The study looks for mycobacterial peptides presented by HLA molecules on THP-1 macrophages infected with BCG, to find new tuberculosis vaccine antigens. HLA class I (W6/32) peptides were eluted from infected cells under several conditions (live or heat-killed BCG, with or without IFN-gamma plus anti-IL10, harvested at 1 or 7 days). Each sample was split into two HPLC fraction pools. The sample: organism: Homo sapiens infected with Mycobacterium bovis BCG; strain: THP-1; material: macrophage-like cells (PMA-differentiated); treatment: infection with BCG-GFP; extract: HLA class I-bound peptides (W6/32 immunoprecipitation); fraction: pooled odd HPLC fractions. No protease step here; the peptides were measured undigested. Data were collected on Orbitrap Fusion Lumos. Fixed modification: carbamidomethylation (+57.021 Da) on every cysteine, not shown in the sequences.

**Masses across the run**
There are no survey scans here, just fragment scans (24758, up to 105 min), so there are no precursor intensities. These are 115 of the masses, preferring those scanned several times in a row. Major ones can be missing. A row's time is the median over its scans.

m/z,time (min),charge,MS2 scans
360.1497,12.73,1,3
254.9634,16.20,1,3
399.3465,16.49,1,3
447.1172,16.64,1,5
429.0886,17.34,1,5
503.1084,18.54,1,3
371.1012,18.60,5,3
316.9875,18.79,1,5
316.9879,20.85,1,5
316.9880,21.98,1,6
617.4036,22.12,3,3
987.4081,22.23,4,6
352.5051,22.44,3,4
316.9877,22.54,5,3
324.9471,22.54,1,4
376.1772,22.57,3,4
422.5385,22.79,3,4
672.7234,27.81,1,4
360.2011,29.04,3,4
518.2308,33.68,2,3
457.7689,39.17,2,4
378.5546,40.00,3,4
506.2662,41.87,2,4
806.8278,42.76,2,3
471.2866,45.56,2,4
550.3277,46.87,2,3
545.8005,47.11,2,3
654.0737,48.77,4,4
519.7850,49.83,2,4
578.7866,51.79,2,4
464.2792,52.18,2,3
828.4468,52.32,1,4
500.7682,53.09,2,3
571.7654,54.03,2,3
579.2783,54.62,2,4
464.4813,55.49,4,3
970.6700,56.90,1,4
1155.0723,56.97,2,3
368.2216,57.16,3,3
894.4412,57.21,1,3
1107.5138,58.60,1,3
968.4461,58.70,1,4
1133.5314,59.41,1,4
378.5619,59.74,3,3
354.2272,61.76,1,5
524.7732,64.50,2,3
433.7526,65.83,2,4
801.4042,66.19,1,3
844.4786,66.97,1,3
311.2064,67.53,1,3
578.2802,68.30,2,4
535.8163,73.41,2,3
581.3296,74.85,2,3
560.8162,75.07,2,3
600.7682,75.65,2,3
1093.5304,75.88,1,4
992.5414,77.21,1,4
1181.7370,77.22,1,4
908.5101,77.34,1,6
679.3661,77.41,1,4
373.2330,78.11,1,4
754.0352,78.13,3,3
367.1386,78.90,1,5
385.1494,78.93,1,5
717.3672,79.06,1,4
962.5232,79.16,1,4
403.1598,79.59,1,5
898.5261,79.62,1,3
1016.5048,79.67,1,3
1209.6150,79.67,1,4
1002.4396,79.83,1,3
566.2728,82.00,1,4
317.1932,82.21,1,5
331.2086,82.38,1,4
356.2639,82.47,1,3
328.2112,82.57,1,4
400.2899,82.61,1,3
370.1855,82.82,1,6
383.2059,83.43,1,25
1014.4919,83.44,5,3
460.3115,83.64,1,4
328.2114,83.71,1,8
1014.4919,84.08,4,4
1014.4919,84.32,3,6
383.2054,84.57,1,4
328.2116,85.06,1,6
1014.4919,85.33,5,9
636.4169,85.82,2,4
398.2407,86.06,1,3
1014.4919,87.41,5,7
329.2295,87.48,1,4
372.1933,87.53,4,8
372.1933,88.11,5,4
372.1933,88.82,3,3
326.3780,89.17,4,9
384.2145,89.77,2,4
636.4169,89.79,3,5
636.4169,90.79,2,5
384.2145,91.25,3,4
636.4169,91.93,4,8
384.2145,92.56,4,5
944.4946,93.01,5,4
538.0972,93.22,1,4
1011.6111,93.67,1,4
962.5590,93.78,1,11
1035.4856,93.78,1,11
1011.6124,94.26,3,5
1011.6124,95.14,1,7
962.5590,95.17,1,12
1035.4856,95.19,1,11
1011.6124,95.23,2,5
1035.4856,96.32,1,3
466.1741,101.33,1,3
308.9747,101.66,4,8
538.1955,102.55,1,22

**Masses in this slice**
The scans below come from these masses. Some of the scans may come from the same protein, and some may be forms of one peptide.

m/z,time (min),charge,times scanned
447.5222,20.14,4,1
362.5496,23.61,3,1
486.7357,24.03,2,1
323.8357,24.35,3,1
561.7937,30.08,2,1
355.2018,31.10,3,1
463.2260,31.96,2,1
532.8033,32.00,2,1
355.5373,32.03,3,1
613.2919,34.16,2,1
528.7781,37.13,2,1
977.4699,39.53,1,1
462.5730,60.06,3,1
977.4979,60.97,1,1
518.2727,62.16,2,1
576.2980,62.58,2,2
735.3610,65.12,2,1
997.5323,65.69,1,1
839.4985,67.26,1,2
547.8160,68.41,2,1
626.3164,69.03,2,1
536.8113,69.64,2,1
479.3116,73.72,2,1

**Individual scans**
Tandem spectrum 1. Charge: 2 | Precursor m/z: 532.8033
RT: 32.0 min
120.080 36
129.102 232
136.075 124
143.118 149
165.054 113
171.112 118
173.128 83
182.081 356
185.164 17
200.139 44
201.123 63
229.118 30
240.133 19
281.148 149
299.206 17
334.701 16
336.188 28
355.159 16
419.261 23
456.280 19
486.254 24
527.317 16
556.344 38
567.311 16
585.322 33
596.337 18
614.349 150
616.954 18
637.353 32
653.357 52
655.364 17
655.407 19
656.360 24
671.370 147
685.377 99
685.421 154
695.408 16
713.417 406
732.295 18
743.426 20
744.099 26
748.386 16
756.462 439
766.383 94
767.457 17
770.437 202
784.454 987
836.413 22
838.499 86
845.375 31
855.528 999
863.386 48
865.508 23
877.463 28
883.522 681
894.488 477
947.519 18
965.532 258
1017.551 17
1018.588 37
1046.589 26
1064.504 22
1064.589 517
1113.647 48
Interpreted peaks:
m/z 182.08: y1 +Y
m/z 281.15: y2 +V
m/z 637.35: y5 +KDI
m/z 894.49: y7 +KE
m/z 965.53: y8 +A
m/z 171.11: b2 +VA
m/z 299.21: b3 +K
m/z 556.34: b5 +EK
m/z 671.37: b6 +D
m/z 336.19: b6++
m/z 784.45: b7 +I
m/z 883.52: b8 +V
m/z 748.39: y6-H2O
m/z 877.46: y7-NH3
m/z 947.52: y8-H2O
m/z 653.36: b6-H2O
m/z 865.51: b8-H2O
m/z 143.12: a2
m/z 756.46: a7
m/z 855.53: a8
m/z 1064.59: p
m/z 200.14: int AK
m/z 201.12: int DI-CO
m/z 229.12: int DI
m/z 456.28: int KDIV
m/z 486.25: int EKDI
m/z 136.08: imm(Y)
Top candidate: VAKEKDIVY
Probability correct: 99%

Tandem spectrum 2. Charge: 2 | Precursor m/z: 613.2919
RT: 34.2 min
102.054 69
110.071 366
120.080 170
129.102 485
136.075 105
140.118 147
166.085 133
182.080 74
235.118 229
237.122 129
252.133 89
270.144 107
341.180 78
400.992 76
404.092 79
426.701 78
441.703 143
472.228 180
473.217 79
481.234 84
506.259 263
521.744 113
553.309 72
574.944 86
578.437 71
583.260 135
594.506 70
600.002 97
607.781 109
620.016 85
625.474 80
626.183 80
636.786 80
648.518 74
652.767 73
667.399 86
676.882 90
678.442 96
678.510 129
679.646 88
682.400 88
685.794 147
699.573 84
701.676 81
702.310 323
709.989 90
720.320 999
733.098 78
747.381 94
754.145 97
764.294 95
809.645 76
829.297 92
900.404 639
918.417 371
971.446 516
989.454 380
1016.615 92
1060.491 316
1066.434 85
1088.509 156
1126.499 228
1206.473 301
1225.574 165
Interpreted peaks:
m/z 166.09: y1 +F
m/z 237.12: y2 +A
m/z 506.26: y5 +PTA
m/z 1088.51: y10
m/z 235.12: b2 +HP
m/z 720.32: b6
m/z 918.42: b8 +PT
m/z 989.45: b9 +A
m/z 1060.49: b10 +A
m/z 702.31: b6-H2O
m/z 900.40: b8-H2O
m/z 971.45: b9-H2O
m/z 521.74: b10-H2O++
m/z 1225.57: p
m/z 252.13: int PTA-H2O
m/z 270.14: int PTA
m/z 341.18: int PTAA
m/z 583.26: int PYGHQ
m/z 110.07: imm(H)
m/z 120.08: imm(F)
m/z 136.08: imm(Y)
Top candidate: HPYGHQPTAAF
Probability correct: 98%

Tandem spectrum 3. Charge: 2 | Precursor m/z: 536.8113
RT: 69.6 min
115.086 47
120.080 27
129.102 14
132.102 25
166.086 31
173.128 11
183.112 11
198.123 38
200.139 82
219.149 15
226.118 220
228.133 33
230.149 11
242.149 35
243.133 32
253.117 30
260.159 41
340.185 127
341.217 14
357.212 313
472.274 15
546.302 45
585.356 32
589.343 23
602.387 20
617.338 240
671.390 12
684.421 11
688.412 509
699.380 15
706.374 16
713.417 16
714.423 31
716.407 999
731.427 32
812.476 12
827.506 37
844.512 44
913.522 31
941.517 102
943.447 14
Interpreted peaks:
m/z 132.10: y1 +L
m/z 260.16: y2 +Q
m/z 357.21: y3 +P
m/z 546.30: b4
m/z 617.34: b5 +A
m/z 716.41: b6 +V
m/z 941.52: b8 +PQ
m/z 242.15: y2-H2O
m/z 243.13: y2-NH3
m/z 340.19: y3-NH3
m/z 699.38: b6-NH3
m/z 589.34: a5
m/z 688.41: a6
m/z 913.52: a8
m/z 198.12: int PQ-CO
m/z 226.12: int PQ
m/z 120.08: imm(F)
Top candidate: RLFEAVPQL
Probability correct: 99%

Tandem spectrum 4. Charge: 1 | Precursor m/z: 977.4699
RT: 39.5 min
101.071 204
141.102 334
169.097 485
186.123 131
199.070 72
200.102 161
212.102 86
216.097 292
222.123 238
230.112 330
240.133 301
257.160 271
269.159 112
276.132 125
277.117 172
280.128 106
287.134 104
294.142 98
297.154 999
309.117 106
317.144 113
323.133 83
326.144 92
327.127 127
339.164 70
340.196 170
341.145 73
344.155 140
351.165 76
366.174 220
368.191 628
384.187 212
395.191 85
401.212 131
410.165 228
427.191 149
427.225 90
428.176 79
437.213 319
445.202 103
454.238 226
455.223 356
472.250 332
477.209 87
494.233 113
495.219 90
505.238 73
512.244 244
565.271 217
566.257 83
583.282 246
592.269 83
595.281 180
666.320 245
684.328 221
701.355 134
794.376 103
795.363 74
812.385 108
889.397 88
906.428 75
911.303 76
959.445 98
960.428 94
Interpreted peaks:
m/z 294.14: y2 +QF
m/z 395.19: y3 +T
m/z 906.43: y8
m/z 169.10: b2 +AP
m/z 240.13: b3 +A
m/z 368.19: b4 +Q
m/z 455.22: b5 +S
m/z 583.28: b6 +Q
m/z 684.33: b7 +T
m/z 812.39: b8 +Q
m/z 276.13: y2-H2O
m/z 505.24: y4-H2O
m/z 592.27: y5-H2O
m/z 889.40: y8-NH3
m/z 351.17: b4-NH3
m/z 437.21: b5-H2O
m/z 565.27: b6-H2O
m/z 566.26: b6-NH3
m/z 666.32: b7-H2O
m/z 794.38: b8-H2O
m/z 795.36: b8-NH3
m/z 141.10: a2
m/z 340.20: a4
m/z 427.23: a5
m/z 959.45: p-H2O
m/z 287.13: int AQS
m/z 297.15: int PAQ
m/z 317.14: int SQT
m/z 326.14: int QSQ-H2O
m/z 344.16: int QSQ
m/z 384.19: int PAQS
m/z 445.20: int QSQT
m/z 512.24: int PAQSQ
m/z 101.07: imm(Q)
Top candidate: APAQSQTQF
Probability correct: 99%

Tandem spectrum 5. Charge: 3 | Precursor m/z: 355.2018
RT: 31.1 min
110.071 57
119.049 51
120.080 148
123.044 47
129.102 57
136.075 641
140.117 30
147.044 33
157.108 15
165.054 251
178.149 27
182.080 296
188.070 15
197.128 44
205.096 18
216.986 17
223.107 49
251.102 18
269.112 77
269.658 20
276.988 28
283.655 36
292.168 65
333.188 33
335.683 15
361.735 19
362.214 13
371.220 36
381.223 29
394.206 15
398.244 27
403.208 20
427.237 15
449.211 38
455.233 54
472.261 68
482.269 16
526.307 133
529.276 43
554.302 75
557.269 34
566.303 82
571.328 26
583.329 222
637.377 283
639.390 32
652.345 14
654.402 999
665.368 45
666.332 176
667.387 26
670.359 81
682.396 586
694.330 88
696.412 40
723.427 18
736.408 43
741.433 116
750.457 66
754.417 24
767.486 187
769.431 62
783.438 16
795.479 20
Interpreted peaks:
m/z 182.08: y1 +Y
m/z 269.11: y2 +S
m/z 583.33: b5
m/z 292.17: b5++
m/z 682.40: b6 +V
m/z 795.48: b7 +I
m/z 398.24: b7++
m/z 251.10: y2-H2O
m/z 566.30: b5-NH3
m/z 283.66: b5-NH3++
m/z 665.37: b6-NH3
m/z 333.19: b6-NH3++
m/z 654.40: a6
m/z 767.49: a7
m/z 455.23: int PRSN
m/z 554.30: int PRSNV
m/z 667.39: int PRSNVI
m/z 136.08: imm(Y)
Top candidate: KPRSNVISY
Probability correct: 99%

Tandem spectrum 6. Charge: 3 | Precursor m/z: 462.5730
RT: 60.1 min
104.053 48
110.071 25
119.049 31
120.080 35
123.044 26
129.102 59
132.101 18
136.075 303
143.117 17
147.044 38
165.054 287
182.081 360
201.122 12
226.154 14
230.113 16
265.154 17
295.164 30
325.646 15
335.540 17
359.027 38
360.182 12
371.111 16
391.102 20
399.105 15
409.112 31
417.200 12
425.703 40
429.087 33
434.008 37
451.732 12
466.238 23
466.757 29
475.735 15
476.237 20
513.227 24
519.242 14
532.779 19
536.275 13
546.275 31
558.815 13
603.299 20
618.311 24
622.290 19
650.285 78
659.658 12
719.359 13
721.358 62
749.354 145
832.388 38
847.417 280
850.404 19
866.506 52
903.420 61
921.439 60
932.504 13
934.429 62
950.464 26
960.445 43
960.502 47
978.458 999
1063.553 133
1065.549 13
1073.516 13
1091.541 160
Interpreted peaks:
m/z 182.08: y1 +Y
m/z 295.16: y2 +L
m/z 513.23: b4
m/z 650.29: b5 +H
m/z 325.65: b5++
m/z 749.35: b6 +V
m/z 850.40: b7 +T
m/z 425.70: b7++
m/z 921.44: b8 +A
m/z 978.46: b9 +G
m/z 1091.54: b10 +L
m/z 546.28: b10++
m/z 832.39: b7-H2O
m/z 903.42: b8-H2O
m/z 960.45: b9-H2O
m/z 622.29: a5
m/z 721.36: a6
m/z 950.46: a9
m/z 1063.55: a10
m/z 201.12: int VT
m/z 230.11: int TAG
m/z 519.24: int PFHH
m/z 618.31: int PFHHV
m/z 719.36: int PFHHVT
m/z 104.05: imm(M)
m/z 110.07: imm(H)
m/z 120.08: imm(F)
m/z 136.08: imm(Y)
Top candidate: MPFHHVTAGLLY
Probability correct: 99%

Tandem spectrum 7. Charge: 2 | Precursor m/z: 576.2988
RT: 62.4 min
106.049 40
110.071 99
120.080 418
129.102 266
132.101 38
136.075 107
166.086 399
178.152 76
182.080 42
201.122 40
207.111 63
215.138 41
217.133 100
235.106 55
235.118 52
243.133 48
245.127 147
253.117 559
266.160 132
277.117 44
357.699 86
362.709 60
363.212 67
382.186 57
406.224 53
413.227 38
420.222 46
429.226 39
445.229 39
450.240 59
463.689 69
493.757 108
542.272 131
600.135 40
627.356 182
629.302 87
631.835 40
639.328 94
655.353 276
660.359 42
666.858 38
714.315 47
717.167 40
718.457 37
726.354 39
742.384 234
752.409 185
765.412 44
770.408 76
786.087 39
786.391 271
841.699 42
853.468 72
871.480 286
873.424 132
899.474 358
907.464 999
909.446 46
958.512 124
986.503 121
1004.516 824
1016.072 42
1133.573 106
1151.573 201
Interpreted peaks:
m/z 166.09: y1 +F
m/z 253.12: y2 +S
m/z 770.41: y6
m/z 907.46: y7 +H
m/z 1004.52: y8 +P
m/z 245.13: b2 +FP
m/z 382.19: b3 +H
m/z 786.39: b6 +KFE
m/z 899.47: b7 +I
m/z 450.24: b7++
m/z 986.50: b8 +S
m/z 493.76: b8++
m/z 235.11: y2-H2O
m/z 445.23: y7-H2O++
m/z 217.13: a2
m/z 871.48: a7
m/z 958.51: a8
m/z 201.12: int IS
m/z 215.14: int EI-CO
m/z 235.12: int PH
m/z 243.13: int EI
m/z 266.16: int HK
m/z 277.12: int FE
m/z 363.21: int PHK
m/z 413.23: int HKF
m/z 542.27: int HKFE
m/z 752.41: int PHKFEI
m/z 110.07: imm(H)
m/z 120.08: imm(F)
Top candidate: FPHKFEISF
Probability correct: 99%

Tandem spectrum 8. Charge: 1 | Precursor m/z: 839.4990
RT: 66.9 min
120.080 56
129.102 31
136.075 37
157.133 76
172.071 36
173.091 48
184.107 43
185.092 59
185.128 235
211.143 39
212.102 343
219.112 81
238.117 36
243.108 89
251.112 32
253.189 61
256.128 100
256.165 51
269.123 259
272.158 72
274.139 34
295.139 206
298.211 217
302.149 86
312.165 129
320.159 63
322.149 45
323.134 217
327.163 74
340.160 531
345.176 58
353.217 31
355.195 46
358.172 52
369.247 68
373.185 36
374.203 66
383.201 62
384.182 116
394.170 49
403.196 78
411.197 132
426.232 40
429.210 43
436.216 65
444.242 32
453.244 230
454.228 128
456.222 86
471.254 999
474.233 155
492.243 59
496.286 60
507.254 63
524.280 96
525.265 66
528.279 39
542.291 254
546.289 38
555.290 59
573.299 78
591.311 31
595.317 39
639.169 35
Interpreted peaks:
m/z 374.20: y4
m/z 471.25: y5 +P
m/z 542.29: y6 +A
m/z 185.13: b2 +IA
m/z 298.21: b3 +I
m/z 369.25: b4 +A
m/z 454.23: y5-NH3
m/z 525.27: y6-NH3
m/z 157.13: a2
m/z 243.11: int NGA
m/z 256.17: int AIA
m/z 269.12: int PNG
m/z 340.16: int APNG
m/z 353.22: int AIAP
Top candidate: IAIAPNGAL
Probability correct: 70%
Runners-up: ALLAPGLNA (prob. 30%)
Different peptides fit this precursor.

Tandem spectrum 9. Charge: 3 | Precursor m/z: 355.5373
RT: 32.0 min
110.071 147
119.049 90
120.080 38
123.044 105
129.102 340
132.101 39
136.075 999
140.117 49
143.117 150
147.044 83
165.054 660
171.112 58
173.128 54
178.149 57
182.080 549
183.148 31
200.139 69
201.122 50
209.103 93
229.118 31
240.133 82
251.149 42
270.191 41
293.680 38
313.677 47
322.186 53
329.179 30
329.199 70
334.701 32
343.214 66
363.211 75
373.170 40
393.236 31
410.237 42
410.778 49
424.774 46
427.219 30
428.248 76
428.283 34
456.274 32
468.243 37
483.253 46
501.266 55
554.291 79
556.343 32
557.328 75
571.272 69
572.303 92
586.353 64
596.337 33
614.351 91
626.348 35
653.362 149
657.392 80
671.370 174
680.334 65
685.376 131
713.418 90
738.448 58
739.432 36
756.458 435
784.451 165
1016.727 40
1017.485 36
The same neutral mass as scan 1, in a different charge state and at about the same time. Recurring here: that scan's b2, b5, b6, b7 and y1.
Interpreted peaks:
m/z 182.08: y1 +Y
m/z 171.11: b2 +VA
m/z 428.25: b4 +KE
m/z 556.34: b5 +K
m/z 671.37: b6 +D
m/z 784.45: b7 +I
m/z 410.24: b4-H2O
m/z 653.36: b6-H2O
m/z 143.12: a2
m/z 756.46: a7
m/z 329.18: int AKE
m/z 373.17: int EKD
m/z 501.27: int KEKD
m/z 136.08: imm(Y)
Top candidate: VAKEKDIVY
Probability correct: 99%

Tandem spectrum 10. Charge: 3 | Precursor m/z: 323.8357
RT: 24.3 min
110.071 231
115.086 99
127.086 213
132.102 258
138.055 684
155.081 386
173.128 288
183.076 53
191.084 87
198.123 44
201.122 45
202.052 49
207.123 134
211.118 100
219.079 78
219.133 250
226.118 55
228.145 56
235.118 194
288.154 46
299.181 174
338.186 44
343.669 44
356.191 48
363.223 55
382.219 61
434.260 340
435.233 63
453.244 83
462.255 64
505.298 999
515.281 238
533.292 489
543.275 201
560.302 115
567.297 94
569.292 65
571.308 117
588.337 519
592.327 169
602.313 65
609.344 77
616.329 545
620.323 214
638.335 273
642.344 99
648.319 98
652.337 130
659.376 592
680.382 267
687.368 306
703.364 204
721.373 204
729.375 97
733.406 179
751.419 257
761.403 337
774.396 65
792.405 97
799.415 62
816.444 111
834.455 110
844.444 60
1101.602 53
Interpreted peaks:
m/z 132.10: y1 +I
m/z 219.13: y2 +S
m/z 356.19: y3 +H
m/z 453.24: y4 +P
m/z 609.34: y5 +R
m/z 680.38: y6 +A
m/z 751.42: y7 +A
m/z 219.08: b2 +AM[Oxidation]
m/z 201.12: y2-H2O
m/z 435.23: y4-H2O
m/z 733.41: y7-H2O
m/z 834.46: y8-CH4SO
m/z 155.08: b2-CH4SO
m/z 226.12: b3-CH4SO
m/z 687.37: b7-CH4SO
m/z 774.40: b8-CH4SO
m/z 191.08: a2
m/z 110.07: imm(H)
Top candidate: AM[Oxidation]AARPHSI
Probability correct: 99%

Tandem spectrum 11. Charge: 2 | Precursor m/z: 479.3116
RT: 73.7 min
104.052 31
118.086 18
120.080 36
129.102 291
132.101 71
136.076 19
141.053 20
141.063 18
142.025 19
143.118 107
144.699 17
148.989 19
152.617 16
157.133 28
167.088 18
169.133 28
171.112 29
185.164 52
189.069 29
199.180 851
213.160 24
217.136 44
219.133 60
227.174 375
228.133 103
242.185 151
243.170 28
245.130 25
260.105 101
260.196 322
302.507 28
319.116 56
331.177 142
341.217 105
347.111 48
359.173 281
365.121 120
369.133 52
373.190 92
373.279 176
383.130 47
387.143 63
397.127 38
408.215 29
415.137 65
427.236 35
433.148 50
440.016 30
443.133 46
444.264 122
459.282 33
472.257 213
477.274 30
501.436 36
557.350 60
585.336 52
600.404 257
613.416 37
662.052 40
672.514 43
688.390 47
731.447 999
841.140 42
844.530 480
Interpreted peaks:
m/z 132.10: y1 +I
m/z 260.20: y2 +K
m/z 373.28: y3 +I
m/z 600.40: y6 +GAV
m/z 731.45: y7 +M
m/z 844.53: y8 +L
m/z 227.17: b2 +IL
m/z 585.34: b6
m/z 242.19: y2-H2O
m/z 243.17: y2-NH3
m/z 199.18: a2
m/z 143.12: int AV-CO
m/z 171.11: int AV
m/z 185.16: int VI-CO
m/z 189.07: int MG
m/z 213.16: int VI
m/z 217.14: int LM-CO
m/z 228.13: int GAV
m/z 245.13: int LM
m/z 260.11: int MGA
m/z 341.22: int GAVI
m/z 359.17: int MGAV
m/z 373.19: int LMGA
m/z 104.05: imm(M)
Top candidate: ILMGAVIKI
Probability correct: 99%

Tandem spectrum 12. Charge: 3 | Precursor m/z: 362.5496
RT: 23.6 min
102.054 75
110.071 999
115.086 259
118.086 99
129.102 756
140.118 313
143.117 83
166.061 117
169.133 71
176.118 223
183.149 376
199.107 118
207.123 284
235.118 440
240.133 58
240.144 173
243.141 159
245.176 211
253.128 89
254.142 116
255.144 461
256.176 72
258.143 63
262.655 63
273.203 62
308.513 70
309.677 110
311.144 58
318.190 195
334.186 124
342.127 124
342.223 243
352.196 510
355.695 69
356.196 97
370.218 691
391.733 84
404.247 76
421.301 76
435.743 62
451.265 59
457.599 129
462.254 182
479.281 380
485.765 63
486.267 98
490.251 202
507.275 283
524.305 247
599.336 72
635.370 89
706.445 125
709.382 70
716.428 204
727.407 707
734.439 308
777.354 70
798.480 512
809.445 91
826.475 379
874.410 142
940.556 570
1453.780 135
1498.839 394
Interpreted peaks:
m/z 118.09: y1 +V
m/z 255.14: y2 +H
m/z 352.20: y3 +P
m/z 451.27: y4 +V
m/z 256.18: b2 +RV
m/z 370.22: b3 +N
m/z 507.28: b4 +H
m/z 254.14: b4++
m/z 635.37: b5 +K
m/z 318.19: b5++
m/z 734.44: b6 +V
m/z 334.19: y3-H2O
m/z 490.25: b4-NH3
m/z 309.68: b5-NH3++
m/z 342.22: a3
m/z 479.28: a4
m/z 706.45: a6
m/z 110.07: imm(H)
Top candidate: RVNHKVPHV
Probability correct: 99%

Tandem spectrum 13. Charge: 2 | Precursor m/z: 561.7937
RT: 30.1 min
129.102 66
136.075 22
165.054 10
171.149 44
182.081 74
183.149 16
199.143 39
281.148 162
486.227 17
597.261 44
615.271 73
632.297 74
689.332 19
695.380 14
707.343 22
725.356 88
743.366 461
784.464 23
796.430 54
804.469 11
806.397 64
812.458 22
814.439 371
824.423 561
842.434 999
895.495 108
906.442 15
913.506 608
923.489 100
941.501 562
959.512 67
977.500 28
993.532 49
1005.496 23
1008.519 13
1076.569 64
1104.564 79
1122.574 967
Interpreted peaks:
m/z 182.08: y1 +Y
m/z 281.15: y2 +V
m/z 993.53: y8
m/z 486.23: b4
m/z 615.27: b5 +E
m/z 743.37: b6 +K
m/z 842.43: b7 +V
m/z 941.50: b8 +V
m/z 597.26: b5-H2O
m/z 725.36: b6-H2O
m/z 824.42: b7-H2O
m/z 923.49: b8-H2O
m/z 814.44: a7
m/z 913.51: a8
m/z 1122.57: p
m/z 171.15: int VV-CO
m/z 199.14: int VV
m/z 136.08: imm(Y)
Top candidate: EAREEKVVY
Probability correct: 99%

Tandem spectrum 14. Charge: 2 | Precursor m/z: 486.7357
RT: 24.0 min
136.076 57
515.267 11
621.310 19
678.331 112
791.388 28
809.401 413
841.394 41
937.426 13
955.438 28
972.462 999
Interpreted peaks:
m/z 791.39: b8
m/z 621.31: y5-NH3
m/z 678.33: y6-NH3
m/z 841.39: y7-NH3
m/z 972.46: p
m/z 136.08: imm(Y)
Top candidate: GGYGGRSRY
Probability correct: 60%

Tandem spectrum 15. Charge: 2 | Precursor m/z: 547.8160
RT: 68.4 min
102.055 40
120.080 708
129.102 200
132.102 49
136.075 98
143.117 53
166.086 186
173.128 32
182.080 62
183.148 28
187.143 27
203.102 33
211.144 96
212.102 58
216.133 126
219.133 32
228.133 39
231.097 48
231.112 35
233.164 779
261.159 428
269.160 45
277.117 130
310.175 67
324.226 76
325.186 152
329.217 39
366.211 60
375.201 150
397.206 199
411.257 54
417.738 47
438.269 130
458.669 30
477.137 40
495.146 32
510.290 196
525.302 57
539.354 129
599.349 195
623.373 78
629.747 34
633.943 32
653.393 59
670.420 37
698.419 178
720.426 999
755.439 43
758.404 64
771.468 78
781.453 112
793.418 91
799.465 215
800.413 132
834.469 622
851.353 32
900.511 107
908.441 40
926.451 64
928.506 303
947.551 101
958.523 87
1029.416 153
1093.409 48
Interpreted peaks:
m/z 132.10: y1 +I
m/z 219.13: y2 +S
m/z 623.37: y6
m/z 720.43: y7 +P
m/z 834.47: y8 +N
m/z 947.55: y9 +L
m/z 261.16: b2 +FL
m/z 375.20: b3 +N
m/z 233.16: a2
m/z 183.15: int PL-CO
m/z 211.14: int PL
m/z 212.10: int NP
m/z 228.13: int LN
m/z 325.19: int LNP
m/z 120.08: imm(F)
Top candidate: FLNPPLPPSI
Probability correct: 90%

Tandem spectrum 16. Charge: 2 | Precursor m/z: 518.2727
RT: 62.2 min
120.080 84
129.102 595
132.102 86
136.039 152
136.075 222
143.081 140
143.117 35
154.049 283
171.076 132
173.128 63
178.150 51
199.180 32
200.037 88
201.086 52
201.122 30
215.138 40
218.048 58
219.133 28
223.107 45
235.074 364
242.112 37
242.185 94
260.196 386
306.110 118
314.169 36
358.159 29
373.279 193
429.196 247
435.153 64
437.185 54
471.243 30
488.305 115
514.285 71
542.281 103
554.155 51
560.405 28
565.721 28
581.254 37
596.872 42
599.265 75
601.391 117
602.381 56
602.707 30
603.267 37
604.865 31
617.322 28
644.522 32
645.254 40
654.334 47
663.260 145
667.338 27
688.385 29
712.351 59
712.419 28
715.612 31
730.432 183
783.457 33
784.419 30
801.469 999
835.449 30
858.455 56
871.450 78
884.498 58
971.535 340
Interpreted peaks:
m/z 132.10: y1 +L
m/z 260.20: y2 +K
m/z 373.28: y3 +I
m/z 488.31: y4 +D
m/z 601.39: y5 +L
m/z 730.43: y6 +E
m/z 801.47: y7 +A
m/z 235.07: b2 +SM[Oxidation]
m/z 306.11: b3 +A
m/z 435.15: b4 +E
m/z 663.26: b6 +LD
m/z 242.19: y2-H2O
m/z 712.42: y6-H2O
m/z 783.46: y7-H2O
m/z 171.08: b2-CH4SO
m/z 242.11: b3-CH4SO
m/z 599.27: b6-CH4SO
m/z 645.25: b6-H2O
m/z 712.35: b7-CH4SO
m/z 201.09: int AE
m/z 314.17: int AEL
m/z 358.16: int ELD
m/z 429.20: int AELD
m/z 471.24: int ELDI
Top candidate: SM[Oxidation]AELDIKL
Probability correct: 99%

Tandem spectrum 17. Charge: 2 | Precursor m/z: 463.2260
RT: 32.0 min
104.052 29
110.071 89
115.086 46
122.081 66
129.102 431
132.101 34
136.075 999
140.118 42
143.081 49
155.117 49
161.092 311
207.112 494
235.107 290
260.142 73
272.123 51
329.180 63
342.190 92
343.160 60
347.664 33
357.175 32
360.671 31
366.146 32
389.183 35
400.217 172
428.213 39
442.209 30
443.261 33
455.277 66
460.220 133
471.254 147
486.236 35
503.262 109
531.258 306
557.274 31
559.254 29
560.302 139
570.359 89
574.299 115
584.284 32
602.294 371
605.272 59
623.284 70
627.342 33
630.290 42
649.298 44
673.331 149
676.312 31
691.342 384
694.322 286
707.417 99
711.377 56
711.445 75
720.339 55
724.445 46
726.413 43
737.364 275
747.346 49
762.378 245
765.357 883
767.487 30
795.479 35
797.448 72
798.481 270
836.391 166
Interpreted peaks:
m/z 161.09: y2 +AA
m/z 560.30: y6
m/z 691.34: y7 +M
m/z 762.38: y8 +A
m/z 235.11: b2 +YA
m/z 366.15: b3 +M
m/z 623.28: b5 +KE
m/z 694.32: b6 +A
m/z 347.66: b6++
m/z 765.36: b7 +A
m/z 836.39: b8 +A
m/z 143.08: y2-H2O
m/z 673.33: y7-H2O
m/z 605.27: b5-H2O
m/z 676.31: b6-H2O
m/z 747.35: b7-H2O
m/z 207.11: a2
m/z 737.36: a7
m/z 260.14: int MK
m/z 272.12: int EAA
m/z 329.18: int KEA
m/z 343.16: int EAAA
m/z 389.18: int MKE
m/z 400.22: int KEAA
m/z 460.22: int AMKE
m/z 104.05: imm(M)
m/z 136.08: imm(Y)
Top candidate: YAMKEAAAA
Probability correct: 99%
Further peaks fit a co-eluting peptide: KAVSAIHSL (2+, m/z 463.28): y1 132.10, b6 570.36, y6 627.34, b7 707.42, y7 726.41, y8 797.45

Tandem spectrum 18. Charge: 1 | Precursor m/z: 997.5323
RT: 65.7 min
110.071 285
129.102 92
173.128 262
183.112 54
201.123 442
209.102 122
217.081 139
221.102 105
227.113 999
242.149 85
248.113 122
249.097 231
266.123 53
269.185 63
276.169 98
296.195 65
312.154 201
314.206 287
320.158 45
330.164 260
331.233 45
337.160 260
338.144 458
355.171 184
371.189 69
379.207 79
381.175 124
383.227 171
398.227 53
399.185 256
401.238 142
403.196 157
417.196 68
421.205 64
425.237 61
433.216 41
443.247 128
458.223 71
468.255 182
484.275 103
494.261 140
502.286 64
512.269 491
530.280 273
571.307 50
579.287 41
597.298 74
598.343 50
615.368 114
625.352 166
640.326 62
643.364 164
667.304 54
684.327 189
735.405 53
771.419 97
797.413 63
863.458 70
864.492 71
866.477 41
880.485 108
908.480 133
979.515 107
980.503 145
Interpreted peaks:
m/z 227.11: y2 +HA
m/z 355.17: y3 +Q
m/z 468.26: y4 +L
m/z 597.30: y5 +E
m/z 684.33: y6 +S
m/z 797.41: y7 +L
m/z 201.12: b2 +SL
m/z 314.21: b3 +L
m/z 401.24: b4 +S
m/z 530.28: b5 +E
m/z 643.36: b6 +L
m/z 771.42: b7 +Q
m/z 908.48: b8 +H
m/z 209.10: y2-H2O
m/z 337.16: y3-H2O
m/z 579.29: y5-H2O
m/z 667.30: y6-NH3
m/z 383.23: b4-H2O
m/z 512.27: b5-H2O
m/z 625.35: b6-H2O
m/z 173.13: a2
m/z 502.29: a5
m/z 615.37: a6
m/z 880.49: a8
m/z 979.52: p-H2O
m/z 980.50: p-NH3
m/z 217.08: int SE
m/z 242.15: int LQ
m/z 266.12: int QH
m/z 312.15: int LSE-H2O
m/z 330.16: int LSE
m/z 371.19: int ELQ
m/z 379.21: int LQH
m/z 443.25: int LLSE
m/z 458.22: int SELQ
m/z 110.07: imm(H)
Top candidate: SLLSELQHA
Probability correct: 99%

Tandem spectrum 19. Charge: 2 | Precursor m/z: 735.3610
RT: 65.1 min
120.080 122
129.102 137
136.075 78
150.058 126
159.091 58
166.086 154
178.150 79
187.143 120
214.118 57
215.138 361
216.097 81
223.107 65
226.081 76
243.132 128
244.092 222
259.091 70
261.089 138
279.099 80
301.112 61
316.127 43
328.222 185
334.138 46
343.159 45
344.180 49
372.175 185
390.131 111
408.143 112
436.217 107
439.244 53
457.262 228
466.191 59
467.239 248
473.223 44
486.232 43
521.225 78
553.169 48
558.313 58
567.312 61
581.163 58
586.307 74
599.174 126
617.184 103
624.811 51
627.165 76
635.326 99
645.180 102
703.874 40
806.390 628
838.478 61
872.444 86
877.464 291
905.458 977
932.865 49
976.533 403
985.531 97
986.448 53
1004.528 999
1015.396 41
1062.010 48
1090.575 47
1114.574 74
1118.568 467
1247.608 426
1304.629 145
Interpreted peaks:
m/z 166.09: y1 +F
m/z 223.11: y2 +G
m/z 466.19: y4 +NE
m/z 467.24: b3 +RYF
m/z 635.33: b5 +PA
m/z 806.39: b7 +GN
m/z 905.46: b8 +V
m/z 1004.53: b9 +V
m/z 1118.57: b10 +N
m/z 1247.61: b11 +E
m/z 1304.63: b12 +G
m/z 334.14: y3-H2O
m/z 986.45: y10-NH3
m/z 439.24: a3
m/z 877.46: a8
m/z 976.53: a9
m/z 1090.58: a10
m/z 214.12: int NV
m/z 216.10: int NE-CO
m/z 226.08: int NE-H2O
m/z 244.09: int NE
m/z 301.11: int NEG
m/z 343.16: int VNE
m/z 120.08: imm(F)
m/z 136.08: imm(Y)
Top candidate: RYFPAGNVVNEGF
Probability correct: 99%

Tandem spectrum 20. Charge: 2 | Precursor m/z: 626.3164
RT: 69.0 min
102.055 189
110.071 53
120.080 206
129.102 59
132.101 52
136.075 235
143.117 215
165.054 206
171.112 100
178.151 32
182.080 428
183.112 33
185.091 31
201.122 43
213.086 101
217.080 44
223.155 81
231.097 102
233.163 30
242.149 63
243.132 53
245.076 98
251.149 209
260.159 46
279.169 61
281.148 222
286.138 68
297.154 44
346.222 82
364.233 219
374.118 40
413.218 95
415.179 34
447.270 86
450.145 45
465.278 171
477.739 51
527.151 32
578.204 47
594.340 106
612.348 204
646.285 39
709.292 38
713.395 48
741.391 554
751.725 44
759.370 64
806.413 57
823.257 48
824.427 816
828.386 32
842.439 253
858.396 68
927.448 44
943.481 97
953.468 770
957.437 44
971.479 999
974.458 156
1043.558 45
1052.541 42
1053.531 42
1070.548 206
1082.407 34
Interpreted peaks:
m/z 182.08: y1 +Y
m/z 281.15: y2 +V
m/z 251.15: b2 +HL
m/z 364.23: b3 +I
m/z 465.28: b4 +T
m/z 612.35: b5 +F
m/z 741.39: b6 +E
m/z 842.44: b7 +T
m/z 971.48: b8 +E
m/z 1070.55: b9 +V
m/z 346.22: b3-H2O
m/z 447.27: b4-H2O
m/z 594.34: b5-H2O
m/z 824.43: b7-H2O
m/z 953.47: b8-H2O
m/z 1052.54: b9-H2O
m/z 223.16: a2
m/z 713.40: a6
m/z 943.48: a8
m/z 213.09: int ET-H2O
m/z 231.10: int ET
m/z 102.06: imm(E)
m/z 110.07: imm(H)
m/z 120.08: imm(F)
m/z 136.08: imm(Y)
Top candidate: HLITFETEVY
Probability correct: 99%

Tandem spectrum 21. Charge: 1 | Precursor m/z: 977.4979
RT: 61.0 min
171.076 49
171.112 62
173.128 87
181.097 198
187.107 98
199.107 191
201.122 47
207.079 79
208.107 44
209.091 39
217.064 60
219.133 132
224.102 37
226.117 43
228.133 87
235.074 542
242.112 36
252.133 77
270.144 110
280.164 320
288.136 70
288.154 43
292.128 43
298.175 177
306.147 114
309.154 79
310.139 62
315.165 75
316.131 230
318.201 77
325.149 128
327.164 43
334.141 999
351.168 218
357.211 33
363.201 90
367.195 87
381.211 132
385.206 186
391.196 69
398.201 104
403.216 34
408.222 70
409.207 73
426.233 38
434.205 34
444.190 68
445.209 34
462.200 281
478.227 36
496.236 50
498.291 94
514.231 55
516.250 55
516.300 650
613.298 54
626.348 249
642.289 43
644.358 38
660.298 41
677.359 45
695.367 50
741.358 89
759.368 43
Interpreted peaks:
m/z 219.13: y2 +SL
m/z 318.20: y3 +V
m/z 516.30: y5 +PT
m/z 644.36: y6 +Q
m/z 235.07: b2 +M[Oxidation]S
m/z 334.14: b3 +V
m/z 462.20: b4 +Q
m/z 660.30: b6 +PT
m/z 759.37: b7 +V
m/z 201.12: y2-H2O
m/z 498.29: y5-H2O
m/z 626.35: y6-H2O
m/z 171.08: b2-CH4SO
m/z 270.14: b3-CH4SO
m/z 398.20: b4-CH4SO
m/z 444.19: b4-H2O
m/z 642.29: b6-H2O
m/z 695.37: b7-CH4SO
m/z 741.36: b7-H2O
m/z 207.08: a2
m/z 306.15: a3
m/z 434.21: a4
m/z 171.11: int PT-CO
m/z 181.10: int PT-H2O
m/z 187.11: int SV
m/z 199.11: int PT
m/z 226.12: int QP
m/z 228.13: int VQ
m/z 280.16: int PTV-H2O
m/z 288.15: int TVS
m/z 298.18: int PTV
m/z 309.15: int QPT-H2O
m/z 315.17: int SVQ
m/z 327.16: int QPT
m/z 385.21: int PTVS
m/z 426.23: int VQPT
Top candidate: M[Oxidation]SVQPTVSL
Probability correct: 99%

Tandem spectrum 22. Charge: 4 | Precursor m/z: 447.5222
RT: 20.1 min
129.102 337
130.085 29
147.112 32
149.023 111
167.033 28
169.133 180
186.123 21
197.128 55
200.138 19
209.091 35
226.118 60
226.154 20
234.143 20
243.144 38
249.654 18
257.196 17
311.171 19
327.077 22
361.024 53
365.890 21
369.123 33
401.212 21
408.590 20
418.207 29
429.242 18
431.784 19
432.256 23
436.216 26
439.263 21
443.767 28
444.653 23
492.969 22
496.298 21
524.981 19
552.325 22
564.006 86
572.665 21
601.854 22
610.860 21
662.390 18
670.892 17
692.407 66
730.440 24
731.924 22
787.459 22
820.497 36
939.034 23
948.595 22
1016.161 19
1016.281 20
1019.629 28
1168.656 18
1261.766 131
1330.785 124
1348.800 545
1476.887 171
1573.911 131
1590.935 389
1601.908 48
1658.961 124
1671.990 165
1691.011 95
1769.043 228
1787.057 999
Interpreted peaks: -
Top candidate: not identified

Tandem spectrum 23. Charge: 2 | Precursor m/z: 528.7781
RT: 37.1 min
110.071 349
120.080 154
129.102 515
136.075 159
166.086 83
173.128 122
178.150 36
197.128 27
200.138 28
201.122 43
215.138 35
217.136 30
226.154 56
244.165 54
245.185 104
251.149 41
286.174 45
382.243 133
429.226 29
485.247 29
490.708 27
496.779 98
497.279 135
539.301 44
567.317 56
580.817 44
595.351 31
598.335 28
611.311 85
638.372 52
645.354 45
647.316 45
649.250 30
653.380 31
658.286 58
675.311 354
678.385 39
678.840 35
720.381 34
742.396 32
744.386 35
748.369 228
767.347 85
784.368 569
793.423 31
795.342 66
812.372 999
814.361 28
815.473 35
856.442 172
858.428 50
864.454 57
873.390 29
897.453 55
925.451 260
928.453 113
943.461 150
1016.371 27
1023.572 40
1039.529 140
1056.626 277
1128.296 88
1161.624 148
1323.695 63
Interpreted peaks:
m/z 245.19: y2 +LL
m/z 382.24: y3 +H
m/z 595.35: y5 +NV
m/z 742.40: y6 +M[Oxidation]
m/z 928.45: y8 +AD
m/z 200.14: b2 +KA
m/z 675.31: b6
m/z 812.37: b7 +H
m/z 925.45: b8 +L
m/z 793.42: y7-CH4SO
m/z 864.45: y8-CH4SO
m/z 611.31: b6-CH4SO
m/z 658.29: b6-NH3
m/z 748.37: b7-CH4SO
m/z 795.34: b7-NH3
m/z 647.32: a6
m/z 784.37: a7
m/z 897.45: a8
m/z 496.78: p-CH4SO++
m/z 110.07: imm(H)
Top candidate: KADM[Oxidation]NVHLL
Probability correct: 99%

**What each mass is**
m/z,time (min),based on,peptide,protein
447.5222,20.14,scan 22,unassigned,-
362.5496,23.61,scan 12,RVNHKVPHV,STAM2
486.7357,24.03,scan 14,GGYGGRSRY (uncertain),"HNRNPA2B1, if the peptide is right"
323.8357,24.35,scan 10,AM[Oxidation]AARPHSI,HNRNPA2B1
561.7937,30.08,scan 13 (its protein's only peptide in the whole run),EAREEKVVY,CCDC71L (rests on one peptide)
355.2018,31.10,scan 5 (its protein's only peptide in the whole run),KPRSNVISY,HIPK1 (rests on one peptide)
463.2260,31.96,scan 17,YAMKEAAAA,NQO1
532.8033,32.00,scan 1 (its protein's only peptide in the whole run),VAKEKDIVY,TMEM50A (rests on one peptide)
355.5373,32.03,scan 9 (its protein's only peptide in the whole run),VAKEKDIVY,TMEM50A (rests on one peptide)
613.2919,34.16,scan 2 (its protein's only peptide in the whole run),HPYGHQPTAAF,SIK3 (rests on one peptide)
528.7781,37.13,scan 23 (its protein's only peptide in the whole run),KADM[Oxidation]NVHLL,SSH2 (rests on one peptide)
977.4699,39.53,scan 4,APAQSQTQF,ZYX
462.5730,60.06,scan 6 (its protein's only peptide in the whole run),MPFHHVTAGLLY,CALN1 (rests on one peptide)
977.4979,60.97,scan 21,M[Oxidation]SVQPTVSL,NPM1
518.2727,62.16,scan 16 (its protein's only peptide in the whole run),SM[Oxidation]AELDIKL,RINT1 (rests on one peptide)
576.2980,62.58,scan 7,FPHKFEISF,SLC9A8
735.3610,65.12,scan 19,RYFPAGNVVNEGF,GLIPR2
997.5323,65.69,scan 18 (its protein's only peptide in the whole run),SLLSELQHA,GBP5 (rests on one peptide)
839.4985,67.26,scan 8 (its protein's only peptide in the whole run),IAIAPNGAL (uncertain),"ATF1, if the peptide is right (rests on one peptide)"
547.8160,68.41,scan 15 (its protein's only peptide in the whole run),FLNPPLPPSI,MAP1A (rests on one peptide)
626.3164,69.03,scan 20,HLITFETEVY,STAT3
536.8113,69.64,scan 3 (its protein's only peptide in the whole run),RLFEAVPQL,XIRP1 (rests on one peptide)
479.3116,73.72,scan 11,ILMGAVIKI,SLC9A8

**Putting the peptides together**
- Scans 7 and 11: 2 peptides of Sodium/hydrogen exchanger 8 (SLC9A8, Q9Y2E8, Homo sapiens). These scans cover residues 98-106 and 373-381 of its 581 residues.